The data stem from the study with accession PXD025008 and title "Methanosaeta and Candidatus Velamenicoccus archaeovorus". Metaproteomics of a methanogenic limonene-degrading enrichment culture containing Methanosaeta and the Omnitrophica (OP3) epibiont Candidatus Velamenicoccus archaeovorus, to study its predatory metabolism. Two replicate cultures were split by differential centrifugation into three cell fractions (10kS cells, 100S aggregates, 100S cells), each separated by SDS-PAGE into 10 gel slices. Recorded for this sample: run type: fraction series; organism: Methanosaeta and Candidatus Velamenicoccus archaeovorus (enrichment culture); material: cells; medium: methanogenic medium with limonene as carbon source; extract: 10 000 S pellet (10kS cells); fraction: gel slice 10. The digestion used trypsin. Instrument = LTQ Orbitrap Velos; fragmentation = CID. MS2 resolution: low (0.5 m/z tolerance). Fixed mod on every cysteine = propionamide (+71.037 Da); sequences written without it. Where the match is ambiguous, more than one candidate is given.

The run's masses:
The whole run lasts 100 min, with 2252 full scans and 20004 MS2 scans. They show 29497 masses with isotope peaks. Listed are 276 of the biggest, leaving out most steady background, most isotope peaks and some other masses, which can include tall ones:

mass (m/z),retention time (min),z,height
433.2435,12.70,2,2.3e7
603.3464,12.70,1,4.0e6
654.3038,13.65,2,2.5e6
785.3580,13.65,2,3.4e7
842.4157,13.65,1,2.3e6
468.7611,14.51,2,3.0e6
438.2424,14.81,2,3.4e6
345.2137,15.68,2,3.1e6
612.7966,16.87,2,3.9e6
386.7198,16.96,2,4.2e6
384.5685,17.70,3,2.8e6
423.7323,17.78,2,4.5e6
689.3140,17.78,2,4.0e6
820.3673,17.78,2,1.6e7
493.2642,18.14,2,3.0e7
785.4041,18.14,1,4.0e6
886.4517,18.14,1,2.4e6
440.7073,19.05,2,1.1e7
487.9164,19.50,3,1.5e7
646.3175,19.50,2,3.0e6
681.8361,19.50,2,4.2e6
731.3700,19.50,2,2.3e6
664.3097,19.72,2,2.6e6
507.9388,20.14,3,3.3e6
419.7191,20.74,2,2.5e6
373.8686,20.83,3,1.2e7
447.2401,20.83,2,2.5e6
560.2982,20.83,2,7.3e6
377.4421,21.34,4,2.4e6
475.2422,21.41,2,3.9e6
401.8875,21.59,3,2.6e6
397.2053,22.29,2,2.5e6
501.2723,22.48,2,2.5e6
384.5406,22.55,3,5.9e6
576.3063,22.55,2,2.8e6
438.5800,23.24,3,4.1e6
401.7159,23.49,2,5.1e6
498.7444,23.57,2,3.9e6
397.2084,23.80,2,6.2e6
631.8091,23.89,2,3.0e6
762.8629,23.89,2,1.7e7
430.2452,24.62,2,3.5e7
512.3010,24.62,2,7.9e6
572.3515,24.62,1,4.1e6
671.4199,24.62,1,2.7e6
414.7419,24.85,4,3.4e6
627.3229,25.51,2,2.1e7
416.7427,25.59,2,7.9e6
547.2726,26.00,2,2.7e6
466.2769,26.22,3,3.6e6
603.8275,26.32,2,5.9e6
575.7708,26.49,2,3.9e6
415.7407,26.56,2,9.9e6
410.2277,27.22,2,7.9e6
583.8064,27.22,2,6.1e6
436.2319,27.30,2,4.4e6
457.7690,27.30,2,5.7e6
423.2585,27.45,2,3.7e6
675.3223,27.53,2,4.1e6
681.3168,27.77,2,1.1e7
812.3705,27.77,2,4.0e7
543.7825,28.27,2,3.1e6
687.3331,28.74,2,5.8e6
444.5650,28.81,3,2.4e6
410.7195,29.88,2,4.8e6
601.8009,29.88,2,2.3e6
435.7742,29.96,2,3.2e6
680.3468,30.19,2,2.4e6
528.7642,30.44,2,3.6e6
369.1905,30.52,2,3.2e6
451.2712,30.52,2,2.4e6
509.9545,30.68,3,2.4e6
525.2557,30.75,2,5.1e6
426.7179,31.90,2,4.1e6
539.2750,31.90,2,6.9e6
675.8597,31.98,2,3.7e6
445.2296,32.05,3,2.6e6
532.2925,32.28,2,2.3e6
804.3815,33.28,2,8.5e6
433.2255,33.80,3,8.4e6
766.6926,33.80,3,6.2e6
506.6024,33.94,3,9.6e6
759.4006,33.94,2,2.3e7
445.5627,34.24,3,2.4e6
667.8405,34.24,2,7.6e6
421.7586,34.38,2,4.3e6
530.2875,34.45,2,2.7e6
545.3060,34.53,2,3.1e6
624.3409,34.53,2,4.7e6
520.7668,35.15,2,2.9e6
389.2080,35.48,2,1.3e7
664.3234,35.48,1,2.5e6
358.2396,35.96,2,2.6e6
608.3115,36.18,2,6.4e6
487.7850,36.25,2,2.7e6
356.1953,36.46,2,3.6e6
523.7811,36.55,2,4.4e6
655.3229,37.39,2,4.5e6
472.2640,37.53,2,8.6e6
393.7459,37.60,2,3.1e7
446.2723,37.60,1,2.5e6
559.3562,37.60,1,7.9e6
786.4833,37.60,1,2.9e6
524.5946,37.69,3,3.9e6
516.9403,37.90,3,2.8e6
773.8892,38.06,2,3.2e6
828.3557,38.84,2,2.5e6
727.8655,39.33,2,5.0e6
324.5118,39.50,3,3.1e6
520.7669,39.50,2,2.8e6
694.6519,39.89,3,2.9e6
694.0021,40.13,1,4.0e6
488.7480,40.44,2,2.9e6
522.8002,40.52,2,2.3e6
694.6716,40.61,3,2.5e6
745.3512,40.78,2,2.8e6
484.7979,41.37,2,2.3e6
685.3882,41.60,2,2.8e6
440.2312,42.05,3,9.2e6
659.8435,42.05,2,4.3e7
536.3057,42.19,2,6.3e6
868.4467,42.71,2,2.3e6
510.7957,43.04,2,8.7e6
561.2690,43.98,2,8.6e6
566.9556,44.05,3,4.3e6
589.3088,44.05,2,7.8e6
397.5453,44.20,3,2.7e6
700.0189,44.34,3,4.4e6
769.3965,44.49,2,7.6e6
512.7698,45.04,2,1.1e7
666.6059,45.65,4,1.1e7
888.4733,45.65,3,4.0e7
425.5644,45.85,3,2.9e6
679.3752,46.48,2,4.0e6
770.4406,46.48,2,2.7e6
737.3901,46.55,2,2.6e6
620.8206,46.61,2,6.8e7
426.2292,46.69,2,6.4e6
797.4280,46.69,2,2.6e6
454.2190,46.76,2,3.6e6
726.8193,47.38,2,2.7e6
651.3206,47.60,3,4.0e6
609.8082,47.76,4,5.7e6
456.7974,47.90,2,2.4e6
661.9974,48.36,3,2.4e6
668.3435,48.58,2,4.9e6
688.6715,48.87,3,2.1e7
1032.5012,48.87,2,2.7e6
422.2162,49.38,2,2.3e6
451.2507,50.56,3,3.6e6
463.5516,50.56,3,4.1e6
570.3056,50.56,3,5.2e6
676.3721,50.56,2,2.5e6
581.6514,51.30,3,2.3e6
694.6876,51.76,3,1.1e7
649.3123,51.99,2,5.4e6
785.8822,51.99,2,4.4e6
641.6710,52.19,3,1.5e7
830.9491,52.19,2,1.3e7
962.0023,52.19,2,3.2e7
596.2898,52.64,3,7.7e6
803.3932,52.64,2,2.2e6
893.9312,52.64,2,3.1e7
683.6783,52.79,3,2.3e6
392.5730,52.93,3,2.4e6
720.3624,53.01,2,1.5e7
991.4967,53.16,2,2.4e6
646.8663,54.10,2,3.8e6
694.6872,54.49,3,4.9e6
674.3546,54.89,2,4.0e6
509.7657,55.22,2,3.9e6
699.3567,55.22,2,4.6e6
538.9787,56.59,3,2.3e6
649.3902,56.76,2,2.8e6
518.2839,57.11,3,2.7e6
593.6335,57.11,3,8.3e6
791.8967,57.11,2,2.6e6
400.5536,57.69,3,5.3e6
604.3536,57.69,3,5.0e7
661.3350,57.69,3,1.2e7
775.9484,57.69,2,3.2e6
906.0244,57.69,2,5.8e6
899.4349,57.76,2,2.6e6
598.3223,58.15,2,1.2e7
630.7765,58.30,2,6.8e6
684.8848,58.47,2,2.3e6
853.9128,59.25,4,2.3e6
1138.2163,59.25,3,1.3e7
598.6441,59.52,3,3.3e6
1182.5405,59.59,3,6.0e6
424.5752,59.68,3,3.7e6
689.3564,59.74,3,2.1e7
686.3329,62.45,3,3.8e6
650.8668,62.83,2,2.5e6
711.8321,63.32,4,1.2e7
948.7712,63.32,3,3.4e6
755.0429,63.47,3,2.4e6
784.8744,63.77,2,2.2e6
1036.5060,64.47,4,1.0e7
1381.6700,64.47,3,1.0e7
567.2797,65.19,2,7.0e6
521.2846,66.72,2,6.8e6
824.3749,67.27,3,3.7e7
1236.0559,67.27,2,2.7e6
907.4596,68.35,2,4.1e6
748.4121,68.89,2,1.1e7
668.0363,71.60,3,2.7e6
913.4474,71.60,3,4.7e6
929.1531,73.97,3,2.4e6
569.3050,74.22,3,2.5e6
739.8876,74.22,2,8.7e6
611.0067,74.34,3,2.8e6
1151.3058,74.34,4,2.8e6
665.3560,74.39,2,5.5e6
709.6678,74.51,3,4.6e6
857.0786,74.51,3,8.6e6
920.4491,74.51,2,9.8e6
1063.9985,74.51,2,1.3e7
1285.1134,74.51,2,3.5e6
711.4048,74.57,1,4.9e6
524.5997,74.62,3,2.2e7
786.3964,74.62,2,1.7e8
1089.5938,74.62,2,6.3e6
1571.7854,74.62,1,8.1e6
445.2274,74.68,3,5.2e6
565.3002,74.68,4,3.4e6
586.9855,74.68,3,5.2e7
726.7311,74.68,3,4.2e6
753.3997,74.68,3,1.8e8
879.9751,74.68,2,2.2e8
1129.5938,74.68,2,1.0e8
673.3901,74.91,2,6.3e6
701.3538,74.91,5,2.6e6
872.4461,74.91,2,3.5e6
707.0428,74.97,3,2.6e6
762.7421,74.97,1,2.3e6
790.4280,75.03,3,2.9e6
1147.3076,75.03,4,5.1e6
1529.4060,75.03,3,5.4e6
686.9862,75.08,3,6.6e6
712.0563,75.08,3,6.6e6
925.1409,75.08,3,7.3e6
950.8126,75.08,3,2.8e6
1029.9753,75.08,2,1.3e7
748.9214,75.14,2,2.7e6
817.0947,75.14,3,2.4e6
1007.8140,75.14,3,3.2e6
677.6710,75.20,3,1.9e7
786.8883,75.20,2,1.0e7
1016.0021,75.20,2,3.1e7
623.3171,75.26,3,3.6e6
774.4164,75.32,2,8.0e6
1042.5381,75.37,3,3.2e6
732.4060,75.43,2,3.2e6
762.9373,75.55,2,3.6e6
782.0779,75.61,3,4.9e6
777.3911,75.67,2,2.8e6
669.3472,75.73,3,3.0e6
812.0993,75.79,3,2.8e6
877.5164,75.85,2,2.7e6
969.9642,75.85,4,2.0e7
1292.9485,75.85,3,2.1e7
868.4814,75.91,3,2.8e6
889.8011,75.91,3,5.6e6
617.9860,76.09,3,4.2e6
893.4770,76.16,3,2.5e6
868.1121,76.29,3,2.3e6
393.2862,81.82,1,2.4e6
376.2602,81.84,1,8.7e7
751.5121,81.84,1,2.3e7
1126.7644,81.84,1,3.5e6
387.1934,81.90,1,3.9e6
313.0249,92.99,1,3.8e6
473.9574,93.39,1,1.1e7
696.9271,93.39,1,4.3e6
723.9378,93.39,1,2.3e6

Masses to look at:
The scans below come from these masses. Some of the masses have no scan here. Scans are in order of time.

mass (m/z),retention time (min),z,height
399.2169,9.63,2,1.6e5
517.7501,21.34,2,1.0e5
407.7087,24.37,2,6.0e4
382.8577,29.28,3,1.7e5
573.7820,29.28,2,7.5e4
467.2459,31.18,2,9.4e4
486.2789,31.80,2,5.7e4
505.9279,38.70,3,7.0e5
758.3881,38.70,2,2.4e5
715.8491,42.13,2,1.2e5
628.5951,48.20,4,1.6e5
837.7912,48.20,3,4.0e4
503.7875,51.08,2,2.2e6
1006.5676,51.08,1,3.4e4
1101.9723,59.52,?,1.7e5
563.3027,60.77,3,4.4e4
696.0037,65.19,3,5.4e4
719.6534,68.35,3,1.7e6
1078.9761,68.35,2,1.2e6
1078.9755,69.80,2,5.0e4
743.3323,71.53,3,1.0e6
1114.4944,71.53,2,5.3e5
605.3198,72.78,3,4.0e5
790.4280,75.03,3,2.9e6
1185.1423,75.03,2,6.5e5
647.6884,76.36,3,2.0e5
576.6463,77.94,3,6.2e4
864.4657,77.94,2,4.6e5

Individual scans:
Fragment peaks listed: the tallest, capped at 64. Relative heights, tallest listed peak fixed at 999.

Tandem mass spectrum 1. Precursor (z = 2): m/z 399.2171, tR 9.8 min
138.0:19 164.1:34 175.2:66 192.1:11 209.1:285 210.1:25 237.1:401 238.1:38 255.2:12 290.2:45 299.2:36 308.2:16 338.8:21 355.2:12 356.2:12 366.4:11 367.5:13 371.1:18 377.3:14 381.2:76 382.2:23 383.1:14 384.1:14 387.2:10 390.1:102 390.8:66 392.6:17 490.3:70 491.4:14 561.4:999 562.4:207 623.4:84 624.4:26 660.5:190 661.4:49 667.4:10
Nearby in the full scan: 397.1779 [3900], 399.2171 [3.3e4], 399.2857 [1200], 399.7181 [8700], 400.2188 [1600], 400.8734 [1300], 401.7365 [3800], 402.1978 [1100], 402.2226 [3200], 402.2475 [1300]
Sequences that fit:
#1 HVASLDR (firm)
Peak identities: 561.4 y5, 237.1 b2, 209.1 a2, 562.4 y5 M+1, 660.5 y6, 390.1 prec-18(2+), 623.4 b6, 175.2 y1, 661.4 y6 M+1, 624.4 b6 M+1

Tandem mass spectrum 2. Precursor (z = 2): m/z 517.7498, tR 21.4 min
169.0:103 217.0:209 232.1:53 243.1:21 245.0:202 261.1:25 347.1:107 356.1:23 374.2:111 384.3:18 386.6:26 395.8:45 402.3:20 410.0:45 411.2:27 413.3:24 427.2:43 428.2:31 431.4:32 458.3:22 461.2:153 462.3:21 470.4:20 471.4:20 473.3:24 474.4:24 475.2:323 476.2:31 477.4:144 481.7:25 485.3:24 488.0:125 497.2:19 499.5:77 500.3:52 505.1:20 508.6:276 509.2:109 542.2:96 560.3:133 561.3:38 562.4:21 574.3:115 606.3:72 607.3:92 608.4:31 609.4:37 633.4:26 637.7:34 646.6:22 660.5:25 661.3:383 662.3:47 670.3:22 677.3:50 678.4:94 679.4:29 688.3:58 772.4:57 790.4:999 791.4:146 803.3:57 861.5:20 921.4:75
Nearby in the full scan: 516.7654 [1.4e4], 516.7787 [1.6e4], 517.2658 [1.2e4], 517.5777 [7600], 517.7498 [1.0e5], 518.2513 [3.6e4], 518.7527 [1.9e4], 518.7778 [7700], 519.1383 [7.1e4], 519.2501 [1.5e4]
Sequences that fit:
#1 IMESVQDGR (firm)
Peak identities: 790.4 y7, 661.3 y6, 475.2 y4, 508.6 prec-18(2+), 217.0 a2, 245.0 b2, 461.2 b4, 791.4 y7 M+1, 560.3 b5, 574.3 y5, 374.2 b3, 347.1 y3, 542.2 b5-18, 921.4 y8, 688.3 b6, 772.4 y7-18, 803.3 b7, 232.1 y2, 662.3 y6 M+1, 561.3 b5 M+1, 476.2 y4 M+1, 356.1 b3-18, 458.3 y4-17, 670.3 b6-18, 462.3 b4 M+1

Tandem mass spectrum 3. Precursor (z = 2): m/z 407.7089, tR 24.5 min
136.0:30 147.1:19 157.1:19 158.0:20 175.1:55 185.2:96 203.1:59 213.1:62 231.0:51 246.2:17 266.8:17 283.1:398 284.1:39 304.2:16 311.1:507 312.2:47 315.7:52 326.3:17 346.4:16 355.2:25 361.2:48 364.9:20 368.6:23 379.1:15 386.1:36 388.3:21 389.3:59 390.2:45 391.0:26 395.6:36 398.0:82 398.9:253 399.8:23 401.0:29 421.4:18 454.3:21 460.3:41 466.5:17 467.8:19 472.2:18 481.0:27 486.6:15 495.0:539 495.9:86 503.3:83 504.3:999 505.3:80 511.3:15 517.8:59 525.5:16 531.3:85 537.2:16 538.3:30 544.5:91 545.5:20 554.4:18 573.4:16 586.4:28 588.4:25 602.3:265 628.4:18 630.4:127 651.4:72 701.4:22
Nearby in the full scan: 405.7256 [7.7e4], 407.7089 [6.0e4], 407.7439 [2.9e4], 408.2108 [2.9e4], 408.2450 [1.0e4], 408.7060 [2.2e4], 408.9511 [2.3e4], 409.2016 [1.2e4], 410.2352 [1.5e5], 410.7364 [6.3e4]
Sequences that fit: unknown

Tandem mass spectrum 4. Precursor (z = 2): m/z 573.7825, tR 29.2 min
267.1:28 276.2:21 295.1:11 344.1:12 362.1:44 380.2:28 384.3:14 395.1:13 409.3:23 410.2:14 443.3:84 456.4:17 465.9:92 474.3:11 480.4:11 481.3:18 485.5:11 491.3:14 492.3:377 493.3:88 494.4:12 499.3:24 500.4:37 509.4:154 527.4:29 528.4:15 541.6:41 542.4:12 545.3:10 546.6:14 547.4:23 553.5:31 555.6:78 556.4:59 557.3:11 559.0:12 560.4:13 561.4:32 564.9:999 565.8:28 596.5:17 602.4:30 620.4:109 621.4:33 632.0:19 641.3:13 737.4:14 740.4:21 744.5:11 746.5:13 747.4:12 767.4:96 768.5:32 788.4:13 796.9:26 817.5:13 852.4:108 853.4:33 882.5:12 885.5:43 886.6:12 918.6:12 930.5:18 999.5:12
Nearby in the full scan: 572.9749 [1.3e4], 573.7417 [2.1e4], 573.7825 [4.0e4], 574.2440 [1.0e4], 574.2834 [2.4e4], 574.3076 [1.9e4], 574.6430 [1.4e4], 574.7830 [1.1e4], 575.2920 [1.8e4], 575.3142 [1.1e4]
Sequences that fit:
#1 ESYFKPYGR (firm)
Peak identities: 564.9 prec-18(2+), 492.3 y4, 509.4 y8(2+), 620.4 y5, 767.4 y6, 465.9 y7(2+), 493.3 y4 M+1, 362.1 b3-18, 621.4 y5 M+1, 768.5 y6 M+1, 602.4 y5-18, 527.4 b4, 380.2 b3, 499.3 a4

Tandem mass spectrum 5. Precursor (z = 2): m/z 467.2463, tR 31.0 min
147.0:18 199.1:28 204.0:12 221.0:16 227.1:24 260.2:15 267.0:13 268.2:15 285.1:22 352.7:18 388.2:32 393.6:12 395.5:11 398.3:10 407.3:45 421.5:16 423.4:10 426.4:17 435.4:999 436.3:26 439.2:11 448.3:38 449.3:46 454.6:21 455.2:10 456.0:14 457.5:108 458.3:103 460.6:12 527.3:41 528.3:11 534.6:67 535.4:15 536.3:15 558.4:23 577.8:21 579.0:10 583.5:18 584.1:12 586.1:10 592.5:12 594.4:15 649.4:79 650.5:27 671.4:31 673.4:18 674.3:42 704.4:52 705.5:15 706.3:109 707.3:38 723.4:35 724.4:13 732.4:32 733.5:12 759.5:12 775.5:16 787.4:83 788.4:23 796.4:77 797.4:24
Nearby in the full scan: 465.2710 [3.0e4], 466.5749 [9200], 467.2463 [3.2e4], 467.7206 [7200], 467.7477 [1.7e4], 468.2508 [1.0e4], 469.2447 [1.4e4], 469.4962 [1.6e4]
Sequences that fit:
#1 HM[Oxidation]LEFLK (firm)
Peak identities: 787.4 b6, 649.4 y5, 796.4 y6, 407.3 y3, 674.3 b5, 527.3 b4, 650.5 y5 M+1, 797.4 y6 M+1, 788.4 b6 M+1, 285.1 b2, 528.3 b4 M+1

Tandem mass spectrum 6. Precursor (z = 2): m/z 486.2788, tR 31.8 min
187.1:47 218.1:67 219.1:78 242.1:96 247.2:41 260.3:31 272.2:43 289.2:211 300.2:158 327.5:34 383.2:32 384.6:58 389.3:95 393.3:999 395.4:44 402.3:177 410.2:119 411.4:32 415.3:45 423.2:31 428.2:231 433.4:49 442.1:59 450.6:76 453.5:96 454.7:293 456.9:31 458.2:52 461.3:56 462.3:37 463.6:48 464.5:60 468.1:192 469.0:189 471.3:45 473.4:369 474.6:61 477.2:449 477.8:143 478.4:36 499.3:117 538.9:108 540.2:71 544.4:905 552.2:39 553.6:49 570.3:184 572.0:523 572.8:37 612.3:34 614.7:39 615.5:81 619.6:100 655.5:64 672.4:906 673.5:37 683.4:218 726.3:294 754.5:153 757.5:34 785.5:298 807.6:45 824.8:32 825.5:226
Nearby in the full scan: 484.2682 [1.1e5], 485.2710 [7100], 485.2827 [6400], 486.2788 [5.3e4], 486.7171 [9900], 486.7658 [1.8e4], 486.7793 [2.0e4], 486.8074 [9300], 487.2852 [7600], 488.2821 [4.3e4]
Sequences that fit:
#1 ADIQAALAAK (firm)
Peak identities: 393.3 y8(2+), 672.4 y7, 544.4 y6, 477.2 prec-18(2+), 473.4 y5, 785.5 y8, 428.2 b4, 825.5 b9, 683.4 b7, 289.2 y3, 570.3 b6, 402.3 y4, 300.2 b3, 754.5 b8, 410.2 b4-18, 499.3 b5, 218.1 y2, 187.1 b2, 471.3 a5, 552.2 b6-18, 673.5 y7 M+1, 411.4 b4-18 M+1

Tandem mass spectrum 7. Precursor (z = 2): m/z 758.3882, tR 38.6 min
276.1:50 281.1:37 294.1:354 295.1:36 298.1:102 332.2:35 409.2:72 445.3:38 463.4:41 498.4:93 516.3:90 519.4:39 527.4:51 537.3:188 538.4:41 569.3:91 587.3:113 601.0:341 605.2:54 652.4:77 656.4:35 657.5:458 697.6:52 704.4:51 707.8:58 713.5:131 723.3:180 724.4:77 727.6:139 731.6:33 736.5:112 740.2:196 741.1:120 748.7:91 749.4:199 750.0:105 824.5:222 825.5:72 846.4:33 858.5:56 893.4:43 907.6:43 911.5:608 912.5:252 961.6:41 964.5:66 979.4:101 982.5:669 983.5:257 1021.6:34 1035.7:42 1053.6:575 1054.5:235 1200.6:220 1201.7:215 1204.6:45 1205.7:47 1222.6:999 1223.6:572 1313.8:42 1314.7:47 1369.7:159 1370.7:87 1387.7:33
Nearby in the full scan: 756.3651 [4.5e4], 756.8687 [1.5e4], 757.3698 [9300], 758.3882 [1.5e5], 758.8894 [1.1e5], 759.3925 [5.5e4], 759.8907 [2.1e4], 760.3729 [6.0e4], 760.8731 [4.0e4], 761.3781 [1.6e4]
Sequences that fit:
#1 TTLFAASTADKDFK (firm)
Peak identities: 1222.6 b12, 982.5 y9, 911.5 y8, 1053.6 y10, 1223.6 b12 M+1, 657.5 y12(2+), 294.1 y2, 601.0 y11(2+), 983.5 y9 M+1, 912.5 y8 M+1, 1054.5 y10 M+1, 824.5 y7, 1200.6 y11, 749.4 prec-18(2+), 537.3 y4, 723.3 y6, 1369.7 b13, 587.3 b6-18, 298.1 b3-18, 979.4 b10, 516.3 b5-18, 1370.7 b13 M+1, 652.4 y5, 724.4 y6 M+1, 825.5 y7 M+1, 409.2 y3, 964.5 y9-18, 605.2 b6, 527.4 y10(2+), 276.1 y2-18, 1205.7 b12-17, 1204.6 b12-18, 893.4 y8-18, 1035.7 y10-18, 1313.8 y12, 538.4 y4 M+1, 961.6 b10-18, 463.4 b4, 519.4 y4-18, 445.3 b4-18, 846.4 b9-18

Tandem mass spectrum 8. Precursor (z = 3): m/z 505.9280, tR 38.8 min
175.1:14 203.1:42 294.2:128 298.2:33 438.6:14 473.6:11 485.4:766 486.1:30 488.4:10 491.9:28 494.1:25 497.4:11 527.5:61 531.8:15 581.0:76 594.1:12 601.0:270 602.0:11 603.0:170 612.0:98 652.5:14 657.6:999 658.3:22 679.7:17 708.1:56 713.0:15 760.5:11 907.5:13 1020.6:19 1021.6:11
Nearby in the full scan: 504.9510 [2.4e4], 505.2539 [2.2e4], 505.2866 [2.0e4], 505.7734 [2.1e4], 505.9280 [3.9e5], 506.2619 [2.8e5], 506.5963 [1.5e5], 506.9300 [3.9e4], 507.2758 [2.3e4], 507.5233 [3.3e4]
Same neutral mass as scan 7, at another charge and at about the same time. Shared peaks include scan 7's y2, y10(2+), y11(2+) and y12(2+).
Sequences that fit:
#1 TTLFAASTADKDFK (firm)
Peak identities: 657.6 y12(2+), 601.0 y11(2+), 603.0 b12-18(2+), 294.2 y2, 612.0 b12(2+), 527.5 y10(2+), 708.1 y13(2+), 203.1 b2, 298.2 b3-18, 491.9 y9(2+)

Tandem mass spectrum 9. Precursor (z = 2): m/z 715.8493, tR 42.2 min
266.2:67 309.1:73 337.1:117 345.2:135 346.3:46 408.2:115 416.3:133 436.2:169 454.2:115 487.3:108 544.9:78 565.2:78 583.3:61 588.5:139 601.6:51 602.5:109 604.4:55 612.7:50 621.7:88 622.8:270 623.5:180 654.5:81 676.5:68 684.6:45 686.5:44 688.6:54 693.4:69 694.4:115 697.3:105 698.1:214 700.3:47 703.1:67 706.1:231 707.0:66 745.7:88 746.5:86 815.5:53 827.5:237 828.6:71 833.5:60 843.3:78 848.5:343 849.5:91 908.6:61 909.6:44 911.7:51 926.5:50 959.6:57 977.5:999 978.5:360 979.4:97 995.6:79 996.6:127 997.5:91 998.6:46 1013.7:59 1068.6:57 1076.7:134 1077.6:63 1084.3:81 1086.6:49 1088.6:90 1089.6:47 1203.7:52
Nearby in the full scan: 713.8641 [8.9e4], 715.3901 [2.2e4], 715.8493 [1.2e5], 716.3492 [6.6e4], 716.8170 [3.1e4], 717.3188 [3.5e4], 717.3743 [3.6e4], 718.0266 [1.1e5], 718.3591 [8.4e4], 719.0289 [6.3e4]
Sequences that fit:
#1 EGPAVEEMTAAAVR (firm)
Peak identities: 977.5 y9, 978.5 y9 M+1, 848.5 y8, 622.8 y12(2+), 436.2 b5-18, 588.5 y6, 345.2 y3, 1076.7 y10, 416.3 y4, 337.1 b4-18, 454.2 b5, 694.4 b7-18, 487.3 y5, 849.5 y8 M+1, 843.3 b8, 266.2 b3-18, 1077.6 y10 M+1, 583.3 b6, 1068.6 b11-18, 959.6 y9-18, 815.5 a8, 926.5 b9-18, 1086.6 b11

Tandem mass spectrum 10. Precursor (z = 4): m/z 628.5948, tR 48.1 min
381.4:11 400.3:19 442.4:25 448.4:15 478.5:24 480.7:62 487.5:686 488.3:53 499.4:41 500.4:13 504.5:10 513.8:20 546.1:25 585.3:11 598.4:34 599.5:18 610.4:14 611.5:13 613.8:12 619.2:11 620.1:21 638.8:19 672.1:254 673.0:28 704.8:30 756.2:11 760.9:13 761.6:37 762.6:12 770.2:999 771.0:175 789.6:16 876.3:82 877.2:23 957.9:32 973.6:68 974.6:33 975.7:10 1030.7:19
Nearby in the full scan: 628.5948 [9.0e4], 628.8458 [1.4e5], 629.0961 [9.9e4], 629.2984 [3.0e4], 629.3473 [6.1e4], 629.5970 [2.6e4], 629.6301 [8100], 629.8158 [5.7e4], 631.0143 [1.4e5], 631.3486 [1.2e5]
Sequences that fit:
#1 FLEKGEGRPAVSAPVPDYVVPGVK (good)
Peak identities: 770.2 b15(2+), 487.5 y9(2+), 672.1 b13(2+), 876.3 y17(2+) or b17(2+), 973.6 y9, 499.4 y5, 598.4 y6, 974.6 y9 M+1, 599.5 y6 M+1, 500.4 y5 M+1

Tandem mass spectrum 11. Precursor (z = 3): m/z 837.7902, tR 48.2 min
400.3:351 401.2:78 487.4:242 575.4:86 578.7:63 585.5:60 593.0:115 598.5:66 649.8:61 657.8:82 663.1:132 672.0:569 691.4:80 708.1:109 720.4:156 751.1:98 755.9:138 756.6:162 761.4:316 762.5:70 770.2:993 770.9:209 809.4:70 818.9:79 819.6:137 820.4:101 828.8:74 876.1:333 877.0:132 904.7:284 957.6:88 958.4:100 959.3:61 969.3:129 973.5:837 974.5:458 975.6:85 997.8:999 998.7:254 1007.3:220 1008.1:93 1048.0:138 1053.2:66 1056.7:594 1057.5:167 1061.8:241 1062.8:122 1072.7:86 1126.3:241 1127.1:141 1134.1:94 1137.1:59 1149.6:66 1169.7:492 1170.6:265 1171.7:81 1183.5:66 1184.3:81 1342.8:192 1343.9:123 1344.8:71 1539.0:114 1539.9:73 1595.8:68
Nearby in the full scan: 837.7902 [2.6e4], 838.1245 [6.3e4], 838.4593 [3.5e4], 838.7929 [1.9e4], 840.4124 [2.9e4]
The same neutral mass as scan 10, at another charge and at about the same time. Recurring here: scan 10's b13(2+), b15(2+), y6, y9 and y9(2+).
Sequences that fit:
#1 FLEKGEGRPAVSAPVPDYVVPGVK (firm)
Peak identities: 997.8 y20(2+), 770.2 b15(2+), 973.5 y9, 1056.7 b20(2+), 672.0 b13(2+), 1169.7 y11, 974.5 y9 M+1, 400.3 y4, 876.1 y17(2+) or b17(2+), 761.4 b7 or y7, 904.7 y18(2+), 1170.6 y11 M+1, 487.4 y9(2+), 1126.3 y22(2+), 1061.8 y21(2+), 1007.3 b19(2+), 1342.8 b13, 720.4 b14(2+), 1048.0 b20-17(2+) or b20-18(2+), 663.1 b13-18(2+), 969.3 y19(2+), 1343.9 b13 M+1, 593.0 b11(2+), 708.1 y21(3+), 751.1 y22(3+), 957.6 b18(2+), 575.4 b5, 1072.7 y10, 818.9 b16(2+), 401.2 y4 M+1, 809.4 b16-18(2+), 598.5 y6, 1183.5 b23(2+), 585.5 y11(2+)

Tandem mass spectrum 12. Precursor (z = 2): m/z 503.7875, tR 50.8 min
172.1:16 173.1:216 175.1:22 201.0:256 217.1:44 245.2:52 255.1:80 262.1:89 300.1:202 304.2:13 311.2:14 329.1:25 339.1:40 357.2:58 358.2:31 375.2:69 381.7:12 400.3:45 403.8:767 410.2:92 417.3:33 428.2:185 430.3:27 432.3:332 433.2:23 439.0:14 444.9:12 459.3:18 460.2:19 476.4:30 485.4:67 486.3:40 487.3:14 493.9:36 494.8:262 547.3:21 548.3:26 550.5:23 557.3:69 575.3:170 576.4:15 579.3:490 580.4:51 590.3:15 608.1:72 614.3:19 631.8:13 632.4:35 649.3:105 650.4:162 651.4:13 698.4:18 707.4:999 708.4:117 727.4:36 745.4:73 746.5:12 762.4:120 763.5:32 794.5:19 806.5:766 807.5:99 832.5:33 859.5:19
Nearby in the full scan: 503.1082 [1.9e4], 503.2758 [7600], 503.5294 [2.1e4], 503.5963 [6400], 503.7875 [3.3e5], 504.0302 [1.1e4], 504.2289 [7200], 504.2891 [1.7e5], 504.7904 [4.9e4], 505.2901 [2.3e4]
Sequences that fit:
#1 SLVGAFGLSR (firm)
Peak identities: 707.4 y7, 403.8 y8(2+), 806.5 y8, 579.3 y5, 432.3 y4, 494.8 prec-18(2+), 201.0 b2, 173.1 a2, 300.1 b3, 428.2 b5, 575.3 b6, 650.4 y6, 708.4 y7 M+1, 807.5 y8 M+1, 410.2 b5-18, 262.1 y2, 745.4 b8, 557.3 b6-18, 375.2 y3, 245.2 y2-17, 580.4 y5 M+1, 400.3 a5, 339.1 b4-18, 727.4 b8-18, 832.5 b9, 433.2 y4 M+1, 175.1 y1, 547.3 a6, 576.4 b6 M+1, 651.4 y6 M+1, 746.5 b8 M+1

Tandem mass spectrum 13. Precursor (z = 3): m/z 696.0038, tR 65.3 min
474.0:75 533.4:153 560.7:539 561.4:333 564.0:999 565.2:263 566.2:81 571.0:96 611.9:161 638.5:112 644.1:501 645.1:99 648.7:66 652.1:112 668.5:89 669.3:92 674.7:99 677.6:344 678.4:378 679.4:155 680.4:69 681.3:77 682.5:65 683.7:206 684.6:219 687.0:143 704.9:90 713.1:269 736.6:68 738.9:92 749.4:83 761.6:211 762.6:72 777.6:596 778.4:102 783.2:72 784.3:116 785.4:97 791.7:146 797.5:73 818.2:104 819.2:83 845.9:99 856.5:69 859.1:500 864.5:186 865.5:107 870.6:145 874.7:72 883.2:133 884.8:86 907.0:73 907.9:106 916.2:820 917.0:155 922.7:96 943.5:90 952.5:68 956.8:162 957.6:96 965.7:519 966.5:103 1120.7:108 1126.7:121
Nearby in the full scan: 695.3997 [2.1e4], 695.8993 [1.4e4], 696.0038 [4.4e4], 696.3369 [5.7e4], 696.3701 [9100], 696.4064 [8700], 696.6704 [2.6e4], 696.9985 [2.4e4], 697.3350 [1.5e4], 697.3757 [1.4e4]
Sequences that fit:
#1 GVVNYEAGRFEDALNEFR (firm)
Peak identities: 916.2 y15(2+), 777.6 y13(2+), 965.7 y16(2+), 644.1 y16(3+), 859.1 y14(2+), 678.4 y5, 677.6 y11(2+), 713.1 y12(2+), 761.6 b14(2+), 864.5 y7, 956.8 b17(2+) or y16-18(2+), 611.9 b11(2+), 679.4 y5 M+1, 533.4 b5, 883.2 b16(2+), 865.5 y7 M+1, 571.0 y9(2+), 669.3 b12(2+), 704.9 b13(2+), 749.4 y6, 474.0 b9(2+), 907.0 y15-18(2+), 648.7 y10(2+)

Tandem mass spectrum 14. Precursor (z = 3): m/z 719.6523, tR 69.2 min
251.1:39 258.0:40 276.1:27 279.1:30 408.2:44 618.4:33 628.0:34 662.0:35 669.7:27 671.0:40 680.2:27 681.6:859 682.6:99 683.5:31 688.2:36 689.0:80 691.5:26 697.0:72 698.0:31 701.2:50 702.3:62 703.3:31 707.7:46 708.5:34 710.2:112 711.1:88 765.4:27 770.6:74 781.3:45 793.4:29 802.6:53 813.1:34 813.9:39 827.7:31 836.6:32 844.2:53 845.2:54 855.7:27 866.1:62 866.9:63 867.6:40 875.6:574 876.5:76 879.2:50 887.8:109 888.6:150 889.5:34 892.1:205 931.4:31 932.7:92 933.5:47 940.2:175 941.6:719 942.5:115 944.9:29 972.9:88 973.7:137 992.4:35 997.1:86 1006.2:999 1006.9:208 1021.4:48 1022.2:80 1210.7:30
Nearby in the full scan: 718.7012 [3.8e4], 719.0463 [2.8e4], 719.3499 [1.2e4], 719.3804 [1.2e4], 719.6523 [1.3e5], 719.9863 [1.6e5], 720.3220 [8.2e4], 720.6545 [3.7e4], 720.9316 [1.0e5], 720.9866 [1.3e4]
Sequences that fit:
#1 DYEPLYHPDYVFDQVEQ (firm)
Peak identities: 1006.2 b16(2+), 941.6 b15(2+), 875.6 y14(2+), 892.1 b14(2+), 940.2 y15(2+), 932.7 b15-18(2+), 997.1 b16-18(2+), 689.0 y11(2+), 697.0 b11(2+), 781.3 b6, 408.2 b3, 251.1 a2, 279.1 b2, 765.4 y6, 276.1 y2

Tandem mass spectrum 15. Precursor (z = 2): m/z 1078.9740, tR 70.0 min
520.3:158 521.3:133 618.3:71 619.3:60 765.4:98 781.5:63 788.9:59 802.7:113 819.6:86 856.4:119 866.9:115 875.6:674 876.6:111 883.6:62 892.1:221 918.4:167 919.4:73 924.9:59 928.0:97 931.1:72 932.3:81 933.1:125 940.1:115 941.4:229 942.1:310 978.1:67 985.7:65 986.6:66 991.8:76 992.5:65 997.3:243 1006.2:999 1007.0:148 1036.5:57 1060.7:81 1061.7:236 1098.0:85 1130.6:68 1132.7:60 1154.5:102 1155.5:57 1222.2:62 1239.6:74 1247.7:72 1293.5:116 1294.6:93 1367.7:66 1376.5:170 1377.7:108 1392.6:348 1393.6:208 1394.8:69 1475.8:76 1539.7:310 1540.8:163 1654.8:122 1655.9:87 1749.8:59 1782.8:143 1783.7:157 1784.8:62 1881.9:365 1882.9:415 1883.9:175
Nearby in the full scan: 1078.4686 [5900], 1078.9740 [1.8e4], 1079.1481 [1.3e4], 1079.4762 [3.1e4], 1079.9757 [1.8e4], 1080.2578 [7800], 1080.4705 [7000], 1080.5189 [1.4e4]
The same neutral mass as scan 14, in a different charge state. Recurring here: that scan's b6, b14(2+), b15(2+), b16(2+), y6, y14(2+) and y15(2+).
Sequences that fit:
#1 DYEPLYHPDYVFDQVEQ (firm)
Peak identities: 1006.2 b16(2+), 875.6 y14(2+), 1882.9 b15 M+1, 1881.9 b15, 1392.6 b11, 1539.7 y12, 941.4 b15(2+), 892.1 b14(2+), 1393.6 b11 M+1, 1376.5 y11, 918.4 b7, 1540.8 y12 M+1, 1783.7 b14 M+1, 1782.8 b14, 1654.8 b13, 1293.5 b10, 940.1 y15(2+), 1377.7 y11 M+1, 765.4 y6, 1294.6 b10 M+1, 1655.9 b13 M+1, 1239.6 y10, 919.4 b7 M+1, 1130.6 b9, 781.5 b6, 1749.8 y14

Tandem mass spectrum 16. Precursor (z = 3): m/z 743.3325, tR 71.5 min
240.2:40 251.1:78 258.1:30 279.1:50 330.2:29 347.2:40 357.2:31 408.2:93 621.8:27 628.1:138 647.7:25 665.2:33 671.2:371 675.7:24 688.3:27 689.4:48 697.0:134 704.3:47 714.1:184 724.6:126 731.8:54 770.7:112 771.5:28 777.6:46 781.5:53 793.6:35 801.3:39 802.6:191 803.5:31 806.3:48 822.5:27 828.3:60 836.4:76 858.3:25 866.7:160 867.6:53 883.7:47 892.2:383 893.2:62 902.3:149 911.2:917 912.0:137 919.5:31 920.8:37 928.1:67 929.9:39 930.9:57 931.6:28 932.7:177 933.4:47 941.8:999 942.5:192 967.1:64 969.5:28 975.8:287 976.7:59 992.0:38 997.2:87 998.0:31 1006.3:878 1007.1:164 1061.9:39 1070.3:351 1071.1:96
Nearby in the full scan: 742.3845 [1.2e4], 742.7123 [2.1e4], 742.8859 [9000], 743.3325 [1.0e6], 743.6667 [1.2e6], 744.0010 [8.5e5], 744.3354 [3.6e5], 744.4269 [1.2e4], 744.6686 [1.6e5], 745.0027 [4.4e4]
Against scan 14, the neutral mass is about 71.04 Da heavier. Shared peaks include that scan's b2, b3, b6, b11(2+), b14(2+), b15(2+) and b16(2+). Moved by the same mass, divided by the ion's charge: scan 14's y2 to 347.2 (y3 here), y6 to 836.4 (y7 here), y11(2+) to 724.6 (y12(2+) here), y14(2+) to 911.2 (y15(2+) here), y15(2+) to 975.8 (y16(2+) here).
Sequences that fit:
#1 DYEPLYHPDYVFDQVEQA (firm)
Peak identities: 941.8 b15(2+), 911.2 y15(2+), 1006.3 b16(2+), 892.2 b14(2+), 1070.3 b17(2+), 975.8 y16(2+), 932.7 b15-18(2+), 697.0 b11(2+), 724.6 y12(2+), 770.7 b12(2+), 408.2 b3, 997.2 b16-18(2+), 251.1 a2, 836.4 y7, 781.5 b6, 279.1 b2, 689.4 y6, 347.2 y3, 330.2 y3-17

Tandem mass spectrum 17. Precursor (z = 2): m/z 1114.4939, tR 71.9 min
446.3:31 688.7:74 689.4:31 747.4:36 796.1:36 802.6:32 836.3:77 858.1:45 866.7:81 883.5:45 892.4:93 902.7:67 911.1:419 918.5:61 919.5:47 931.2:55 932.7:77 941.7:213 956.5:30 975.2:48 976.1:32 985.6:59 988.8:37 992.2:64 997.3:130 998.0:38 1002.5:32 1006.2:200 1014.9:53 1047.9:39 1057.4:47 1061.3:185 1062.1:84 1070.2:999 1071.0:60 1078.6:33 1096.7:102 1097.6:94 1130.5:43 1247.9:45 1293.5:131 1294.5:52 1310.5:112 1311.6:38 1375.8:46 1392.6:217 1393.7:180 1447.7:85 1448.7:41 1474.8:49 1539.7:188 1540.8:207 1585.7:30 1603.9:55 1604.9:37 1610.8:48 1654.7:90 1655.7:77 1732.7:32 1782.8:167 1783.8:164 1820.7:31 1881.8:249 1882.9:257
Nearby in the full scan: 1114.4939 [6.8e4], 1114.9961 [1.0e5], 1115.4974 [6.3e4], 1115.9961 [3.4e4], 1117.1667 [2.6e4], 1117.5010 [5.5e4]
The same neutral mass as scan 16, in a different charge state and at about the same time. The peaks in common include scan 16's b14(2+), b15(2+), b16(2+), b17(2+), y7 and y15(2+).
Sequences that fit:
#1 DYEPLYHPDYVFDQVEQA (firm)
Peak identities: 1070.2 b17(2+), 911.1 y15(2+), 1882.9 b15 M+1, 1881.8 b15, 1392.6 b11, 941.7 b15(2+), 1540.8 b12 M+1, 1006.2 b16(2+), 1539.7 b12, 1393.7 b11 M+1, 1782.8 b14, 1783.8 b14 M+1, 1293.5 b10, 1310.5 y11, 892.4 b14(2+), 1654.7 b13, 1447.7 y12, 836.3 y7, 1655.7 b13 M+1, 1294.5 b10 M+1, 1610.8 y13, 1130.5 b9, 1448.7 y12 M+1, 1311.6 y11 M+1, 446.3 y4, 1820.7 y15

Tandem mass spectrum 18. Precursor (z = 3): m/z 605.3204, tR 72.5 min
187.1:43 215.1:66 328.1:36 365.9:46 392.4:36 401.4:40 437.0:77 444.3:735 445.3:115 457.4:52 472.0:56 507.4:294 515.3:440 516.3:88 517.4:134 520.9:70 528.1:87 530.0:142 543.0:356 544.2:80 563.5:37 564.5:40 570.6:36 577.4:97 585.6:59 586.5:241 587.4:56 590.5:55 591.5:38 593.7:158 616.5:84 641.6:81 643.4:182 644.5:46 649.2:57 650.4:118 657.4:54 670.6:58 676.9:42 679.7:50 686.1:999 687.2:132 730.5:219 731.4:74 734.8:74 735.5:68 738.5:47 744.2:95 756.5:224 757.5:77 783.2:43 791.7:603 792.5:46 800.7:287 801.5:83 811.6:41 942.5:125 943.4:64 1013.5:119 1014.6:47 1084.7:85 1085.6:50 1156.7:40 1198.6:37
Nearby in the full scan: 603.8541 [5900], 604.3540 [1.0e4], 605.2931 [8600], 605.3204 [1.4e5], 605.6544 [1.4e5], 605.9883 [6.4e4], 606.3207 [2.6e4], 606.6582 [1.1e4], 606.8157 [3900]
Sequences that fit:
#1 TLLEEAVWAASQAPTAR (firm)
Peak identities: 686.1 b13(2+), 444.3 y4, 791.7 y15-18(2+), 515.3 y5, 543.0 b10(2+), 507.4 b9(2+), 800.7 y15(2+), 586.5 b11(2+), 756.5 b7, 730.5 y7, 643.4 y6, 530.0 y10(2+), 942.5 b8, 1013.5 b9, 650.4 b12(2+), 445.3 y4 M+1, 577.4 b11-18(2+), 744.2 y14(2+), 516.3 y5 M+1, 1084.7 b10, 641.6 b12-18(2+), 437.0 y9(2+), 757.5 b7 M+1, 731.4 y7 M+1, 520.9 y10-18(2+), 215.1 b2, 943.4 b8 M+1, 472.0 b8(2+), 657.4 b6, 457.4 b4, 679.7 y13(2+), 1085.6 b10 M+1, 738.5 b7-18, 1014.6 b9 M+1, 644.5 y6 M+1, 365.9 y7(2+), 676.9 b13-18(2+), 811.6 b16-18(2+), 401.4 y8(2+)

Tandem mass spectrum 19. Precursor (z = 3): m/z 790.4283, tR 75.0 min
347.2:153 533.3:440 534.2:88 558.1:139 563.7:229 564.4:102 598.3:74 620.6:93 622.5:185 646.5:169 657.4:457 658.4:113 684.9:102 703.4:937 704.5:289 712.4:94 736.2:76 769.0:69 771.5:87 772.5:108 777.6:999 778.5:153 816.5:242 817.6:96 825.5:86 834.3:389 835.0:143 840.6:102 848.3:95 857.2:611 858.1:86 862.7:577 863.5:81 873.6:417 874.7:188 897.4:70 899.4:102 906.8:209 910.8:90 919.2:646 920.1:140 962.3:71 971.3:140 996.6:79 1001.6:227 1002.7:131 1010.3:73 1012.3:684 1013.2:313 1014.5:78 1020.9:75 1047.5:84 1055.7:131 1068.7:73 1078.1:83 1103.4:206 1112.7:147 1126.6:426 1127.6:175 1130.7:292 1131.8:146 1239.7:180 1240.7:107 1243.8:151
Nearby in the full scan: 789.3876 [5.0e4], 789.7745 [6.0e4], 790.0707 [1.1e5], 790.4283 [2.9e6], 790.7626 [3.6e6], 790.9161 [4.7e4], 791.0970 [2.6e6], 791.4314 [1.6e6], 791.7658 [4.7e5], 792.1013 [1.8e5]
Sequences that fit:
#1 ITDVEVNQNIIEQGLGIWSLK (firm)
Peak identities: 777.6 b14(2+), 703.4 y6, 1012.3 b18(2+), 919.2 b17(2+), 857.2 y15(2+), 862.7 b16(2+), 657.4 b6, 533.3 y4, 1126.6 b10, 873.6 y8, 834.3 b15(2+), 1130.7 y10, 704.5 y6 M+1, 816.5 y7, 563.7 b10(2+), 1001.6 y9, 906.8 y16(2+), 874.7 y8 M+1, 622.5 y11(2+), 1239.7 b11, 1127.6 b10 M+1, 646.5 y5, 347.2 y3, 1243.8 y11, 1131.8 y10 M+1, 971.3 y17(2+), 1002.7 y9 M+1, 1055.7 b19(2+), 658.4 b6 M+1, 1240.7 b11 M+1, 899.4 b8, 684.9 b12(2+), 817.6 y7 M+1, 620.6 b11(2+), 534.2 y4 M+1, 771.5 b7, 1078.1 y19(2+), 736.2 y13(2+), 1020.9 y18(2+), 897.4 y16-18(2+)

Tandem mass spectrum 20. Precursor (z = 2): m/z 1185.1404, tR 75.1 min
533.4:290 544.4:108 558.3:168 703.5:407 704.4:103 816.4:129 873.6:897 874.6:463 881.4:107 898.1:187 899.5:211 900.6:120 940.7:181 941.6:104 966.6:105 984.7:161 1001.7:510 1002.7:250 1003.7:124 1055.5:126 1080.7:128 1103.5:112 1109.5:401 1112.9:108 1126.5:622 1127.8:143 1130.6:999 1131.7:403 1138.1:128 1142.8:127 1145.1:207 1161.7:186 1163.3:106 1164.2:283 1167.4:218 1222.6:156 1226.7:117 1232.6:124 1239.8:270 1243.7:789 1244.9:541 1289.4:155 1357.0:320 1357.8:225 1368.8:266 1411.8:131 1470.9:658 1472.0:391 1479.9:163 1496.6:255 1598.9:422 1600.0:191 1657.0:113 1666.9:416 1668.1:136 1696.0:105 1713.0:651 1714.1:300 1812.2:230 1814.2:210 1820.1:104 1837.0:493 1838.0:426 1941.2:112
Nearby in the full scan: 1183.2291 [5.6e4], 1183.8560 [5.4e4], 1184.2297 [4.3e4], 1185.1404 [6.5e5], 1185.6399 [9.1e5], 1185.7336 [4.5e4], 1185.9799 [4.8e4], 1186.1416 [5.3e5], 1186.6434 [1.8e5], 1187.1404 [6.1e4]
The same neutral mass as scan 19, at another charge and at about the same time. Shared peaks include that scan's b10, b11, y4, y6, y8, y9, y10 and y11.
Sequences that fit:
#1 ITDVEVNQNIIEQGLGIWSLK (firm)
Peak identities: 1130.6 y10, 873.6 y8, 1243.7 y11, 1470.9 y13, 1713.0 y15, 1126.5 b10, 1244.9 y11 M+1, 1001.7 y9, 1837.0 b17, 874.6 y8 M+1, 1838.0 b17 M+1, 1598.9 y14, 1666.9 b15, 703.5 y6, 1131.7 y10 M+1, 1472.0 y13 M+1, 1357.0 y12, 1714.1 y15 M+1, 533.4 y4, 1239.8 b11, 1368.8 b12, 1002.7 y9 M+1, 1812.2 y16, 1357.8 y12 M+1, 899.5 b8, 1600.0 y14 M+1, 558.3 b5, 1479.9 b13-17, 984.7 y9-17, 1222.6 b11-17, 1668.1 b15 M+1, 900.6 b8 M+1, 1226.7 y11-17, 1941.2 y17, 881.4 b8-18, 1696.0 y15-17 or a16, 1820.1 b17-17, 704.4 y6 M+1

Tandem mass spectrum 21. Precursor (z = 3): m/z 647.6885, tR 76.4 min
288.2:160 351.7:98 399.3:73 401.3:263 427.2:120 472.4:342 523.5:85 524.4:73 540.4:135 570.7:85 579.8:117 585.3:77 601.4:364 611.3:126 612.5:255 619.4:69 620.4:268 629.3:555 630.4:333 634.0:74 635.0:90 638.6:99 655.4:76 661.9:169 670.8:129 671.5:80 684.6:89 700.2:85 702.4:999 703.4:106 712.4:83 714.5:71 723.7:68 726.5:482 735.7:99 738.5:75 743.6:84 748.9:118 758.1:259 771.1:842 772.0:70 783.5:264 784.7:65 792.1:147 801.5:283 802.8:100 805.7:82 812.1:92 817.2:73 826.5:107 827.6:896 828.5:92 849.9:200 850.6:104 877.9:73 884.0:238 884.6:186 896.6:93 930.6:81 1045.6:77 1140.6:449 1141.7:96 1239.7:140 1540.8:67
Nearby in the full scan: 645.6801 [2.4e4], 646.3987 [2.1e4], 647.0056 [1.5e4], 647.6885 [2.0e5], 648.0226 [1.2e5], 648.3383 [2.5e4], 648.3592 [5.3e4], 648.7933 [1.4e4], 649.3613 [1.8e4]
Sequences that fit:
#1 LEAILDGALDEVTEALLR (firm)
Peak identities: 702.4 y6, 827.6 b16(2+), 771.1 b15(2+), 726.5 b14-18(2+), 1140.6 b11, 601.4 y5, 472.4 y4, 801.5 y7, 620.4 b12(2+), 783.5 b8 or y7-18, 401.3 y3, 758.1 y14(2+), 884.0 b17(2+), 849.9 y16(2+), 661.9 b13-18(2+), 288.2 y2, 1239.7 b12, 540.4 b5, 670.8 b13(2+), 611.3 b12-18(2+), 427.2 b4, 748.9 y14-18(2+), 579.8 y10(2+), 703.4 y6 M+1, 735.7 b14(2+), 351.7 y6(2+), 1141.7 b11 M+1, 896.6 b9, 635.0 y12-18(2+), 570.7 b11(2+) or y10-18(2+), 523.5 y9(2+), 712.4 b7, 805.7 y15-18(2+), 930.6 y8, 1045.6 y9, 655.4 b6, 399.3 a4, 1540.8 b15

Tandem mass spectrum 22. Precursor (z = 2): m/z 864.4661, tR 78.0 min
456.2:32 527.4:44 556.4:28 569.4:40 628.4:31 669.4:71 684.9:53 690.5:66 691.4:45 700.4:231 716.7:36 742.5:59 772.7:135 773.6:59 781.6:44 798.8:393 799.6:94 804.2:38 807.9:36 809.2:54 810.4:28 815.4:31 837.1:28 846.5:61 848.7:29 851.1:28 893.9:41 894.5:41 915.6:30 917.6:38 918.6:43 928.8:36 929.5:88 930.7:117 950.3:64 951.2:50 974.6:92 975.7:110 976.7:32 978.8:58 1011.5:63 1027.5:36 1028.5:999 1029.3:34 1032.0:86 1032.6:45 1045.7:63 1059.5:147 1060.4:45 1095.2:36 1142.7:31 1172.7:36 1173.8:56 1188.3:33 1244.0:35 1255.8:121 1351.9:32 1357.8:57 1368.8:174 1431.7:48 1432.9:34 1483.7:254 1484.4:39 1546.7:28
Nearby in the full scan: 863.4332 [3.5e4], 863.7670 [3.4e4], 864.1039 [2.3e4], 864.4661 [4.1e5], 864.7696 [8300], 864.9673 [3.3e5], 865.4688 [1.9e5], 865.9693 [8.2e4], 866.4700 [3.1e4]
Sequences that fit:
#1 DAALNAIEMVNLLDII (firm)
Peak identities: 1028.5 b10, 798.8 b8, 1483.7 b14, 700.4 y6, 1368.8 b13, 1059.5 y9, 1255.8 b12, 930.7 y8, 929.5 b9, 669.4 b7, 1011.5 b10-17, 1357.8 y12, 1060.4 y9 M+1, 1172.7 y10, 1142.7 b11, 556.4 b6

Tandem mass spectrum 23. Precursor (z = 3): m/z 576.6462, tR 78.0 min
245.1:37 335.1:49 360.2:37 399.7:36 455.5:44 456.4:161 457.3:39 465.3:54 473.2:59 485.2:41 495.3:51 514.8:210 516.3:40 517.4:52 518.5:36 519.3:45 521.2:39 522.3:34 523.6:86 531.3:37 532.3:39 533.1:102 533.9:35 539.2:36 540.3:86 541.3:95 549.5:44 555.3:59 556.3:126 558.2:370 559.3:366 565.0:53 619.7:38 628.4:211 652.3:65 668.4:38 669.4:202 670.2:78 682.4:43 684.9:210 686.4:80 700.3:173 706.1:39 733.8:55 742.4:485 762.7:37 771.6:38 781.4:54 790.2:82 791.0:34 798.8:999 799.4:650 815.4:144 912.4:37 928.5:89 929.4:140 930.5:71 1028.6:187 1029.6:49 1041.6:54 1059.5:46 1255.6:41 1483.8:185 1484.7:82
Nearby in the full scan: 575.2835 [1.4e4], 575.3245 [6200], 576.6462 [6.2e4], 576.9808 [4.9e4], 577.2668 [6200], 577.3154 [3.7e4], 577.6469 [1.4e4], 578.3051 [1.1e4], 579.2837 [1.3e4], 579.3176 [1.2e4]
The same neutral mass as scan 22, in a different charge state and at about the same time. Shared peaks include that scan's b6, b7, b9, b10, b12, b14, y6 and y9.
Sequences that fit:
#1 DAALNAIEMVNLLDII (firm)
Peak identities: 798.8 b15(2+), 799.4 y7, 742.4 b14(2+), 628.4 b12(2+), 514.8 b10(2+), 684.9 b13(2+), 669.4 b7, 1028.6 b10, 1483.8 b14, 700.3 y6, 456.4 b9-18(2+), 929.4 b9, 556.3 b6, 1484.7 b14 M+1, 670.2 b7 M+1, 652.3 b7-17, 473.2 y4, 1041.6 y9-18, 465.3 b9(2+), 1029.6 b10 M+1, 1059.5 y9, 682.4 y6-18, 485.2 b5, 1255.6 b12, 360.2 y3, 245.1 y2, 399.7 b8(2+), 539.2 b6-17

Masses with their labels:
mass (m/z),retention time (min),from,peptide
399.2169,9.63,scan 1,HVASLDR
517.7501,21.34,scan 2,IMESVQDGR
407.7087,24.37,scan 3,not assigned
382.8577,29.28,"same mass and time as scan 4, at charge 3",ESYFKPYGR
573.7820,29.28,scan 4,ESYFKPYGR
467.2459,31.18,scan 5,HM[Oxidation]LEFLK
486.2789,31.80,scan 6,ADIQAALAAK
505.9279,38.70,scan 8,TTLFAASTADKDFK
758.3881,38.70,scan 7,TTLFAASTADKDFK
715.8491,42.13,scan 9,EGPAVEEMTAAAVR
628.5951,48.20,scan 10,FLEKGEGRPAVSAPVPDYVVPGVK
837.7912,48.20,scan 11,FLEKGEGRPAVSAPVPDYVVPGVK
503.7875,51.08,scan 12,SLVGAFGLSR
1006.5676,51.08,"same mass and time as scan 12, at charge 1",SLVGAFGLSR
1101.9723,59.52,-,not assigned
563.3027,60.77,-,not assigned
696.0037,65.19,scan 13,GVVNYEAGRFEDALNEFR
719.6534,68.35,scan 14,DYEPLYHPDYVFDQVEQ
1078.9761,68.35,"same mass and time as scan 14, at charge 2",DYEPLYHPDYVFDQVEQ
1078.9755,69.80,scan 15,DYEPLYHPDYVFDQVEQ
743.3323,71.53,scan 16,DYEPLYHPDYVFDQVEQA
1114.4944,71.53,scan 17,DYEPLYHPDYVFDQVEQA
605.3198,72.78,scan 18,TLLEEAVWAASQAPTAR
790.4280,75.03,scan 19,ITDVEVNQNIIEQGLGIWSLK
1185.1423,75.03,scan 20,ITDVEVNQNIIEQGLGIWSLK
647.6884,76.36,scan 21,LEAILDGALDEVTEALLR
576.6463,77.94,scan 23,DAALNAIEMVNLLDII
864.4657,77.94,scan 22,DAALNAIEMVNLLDII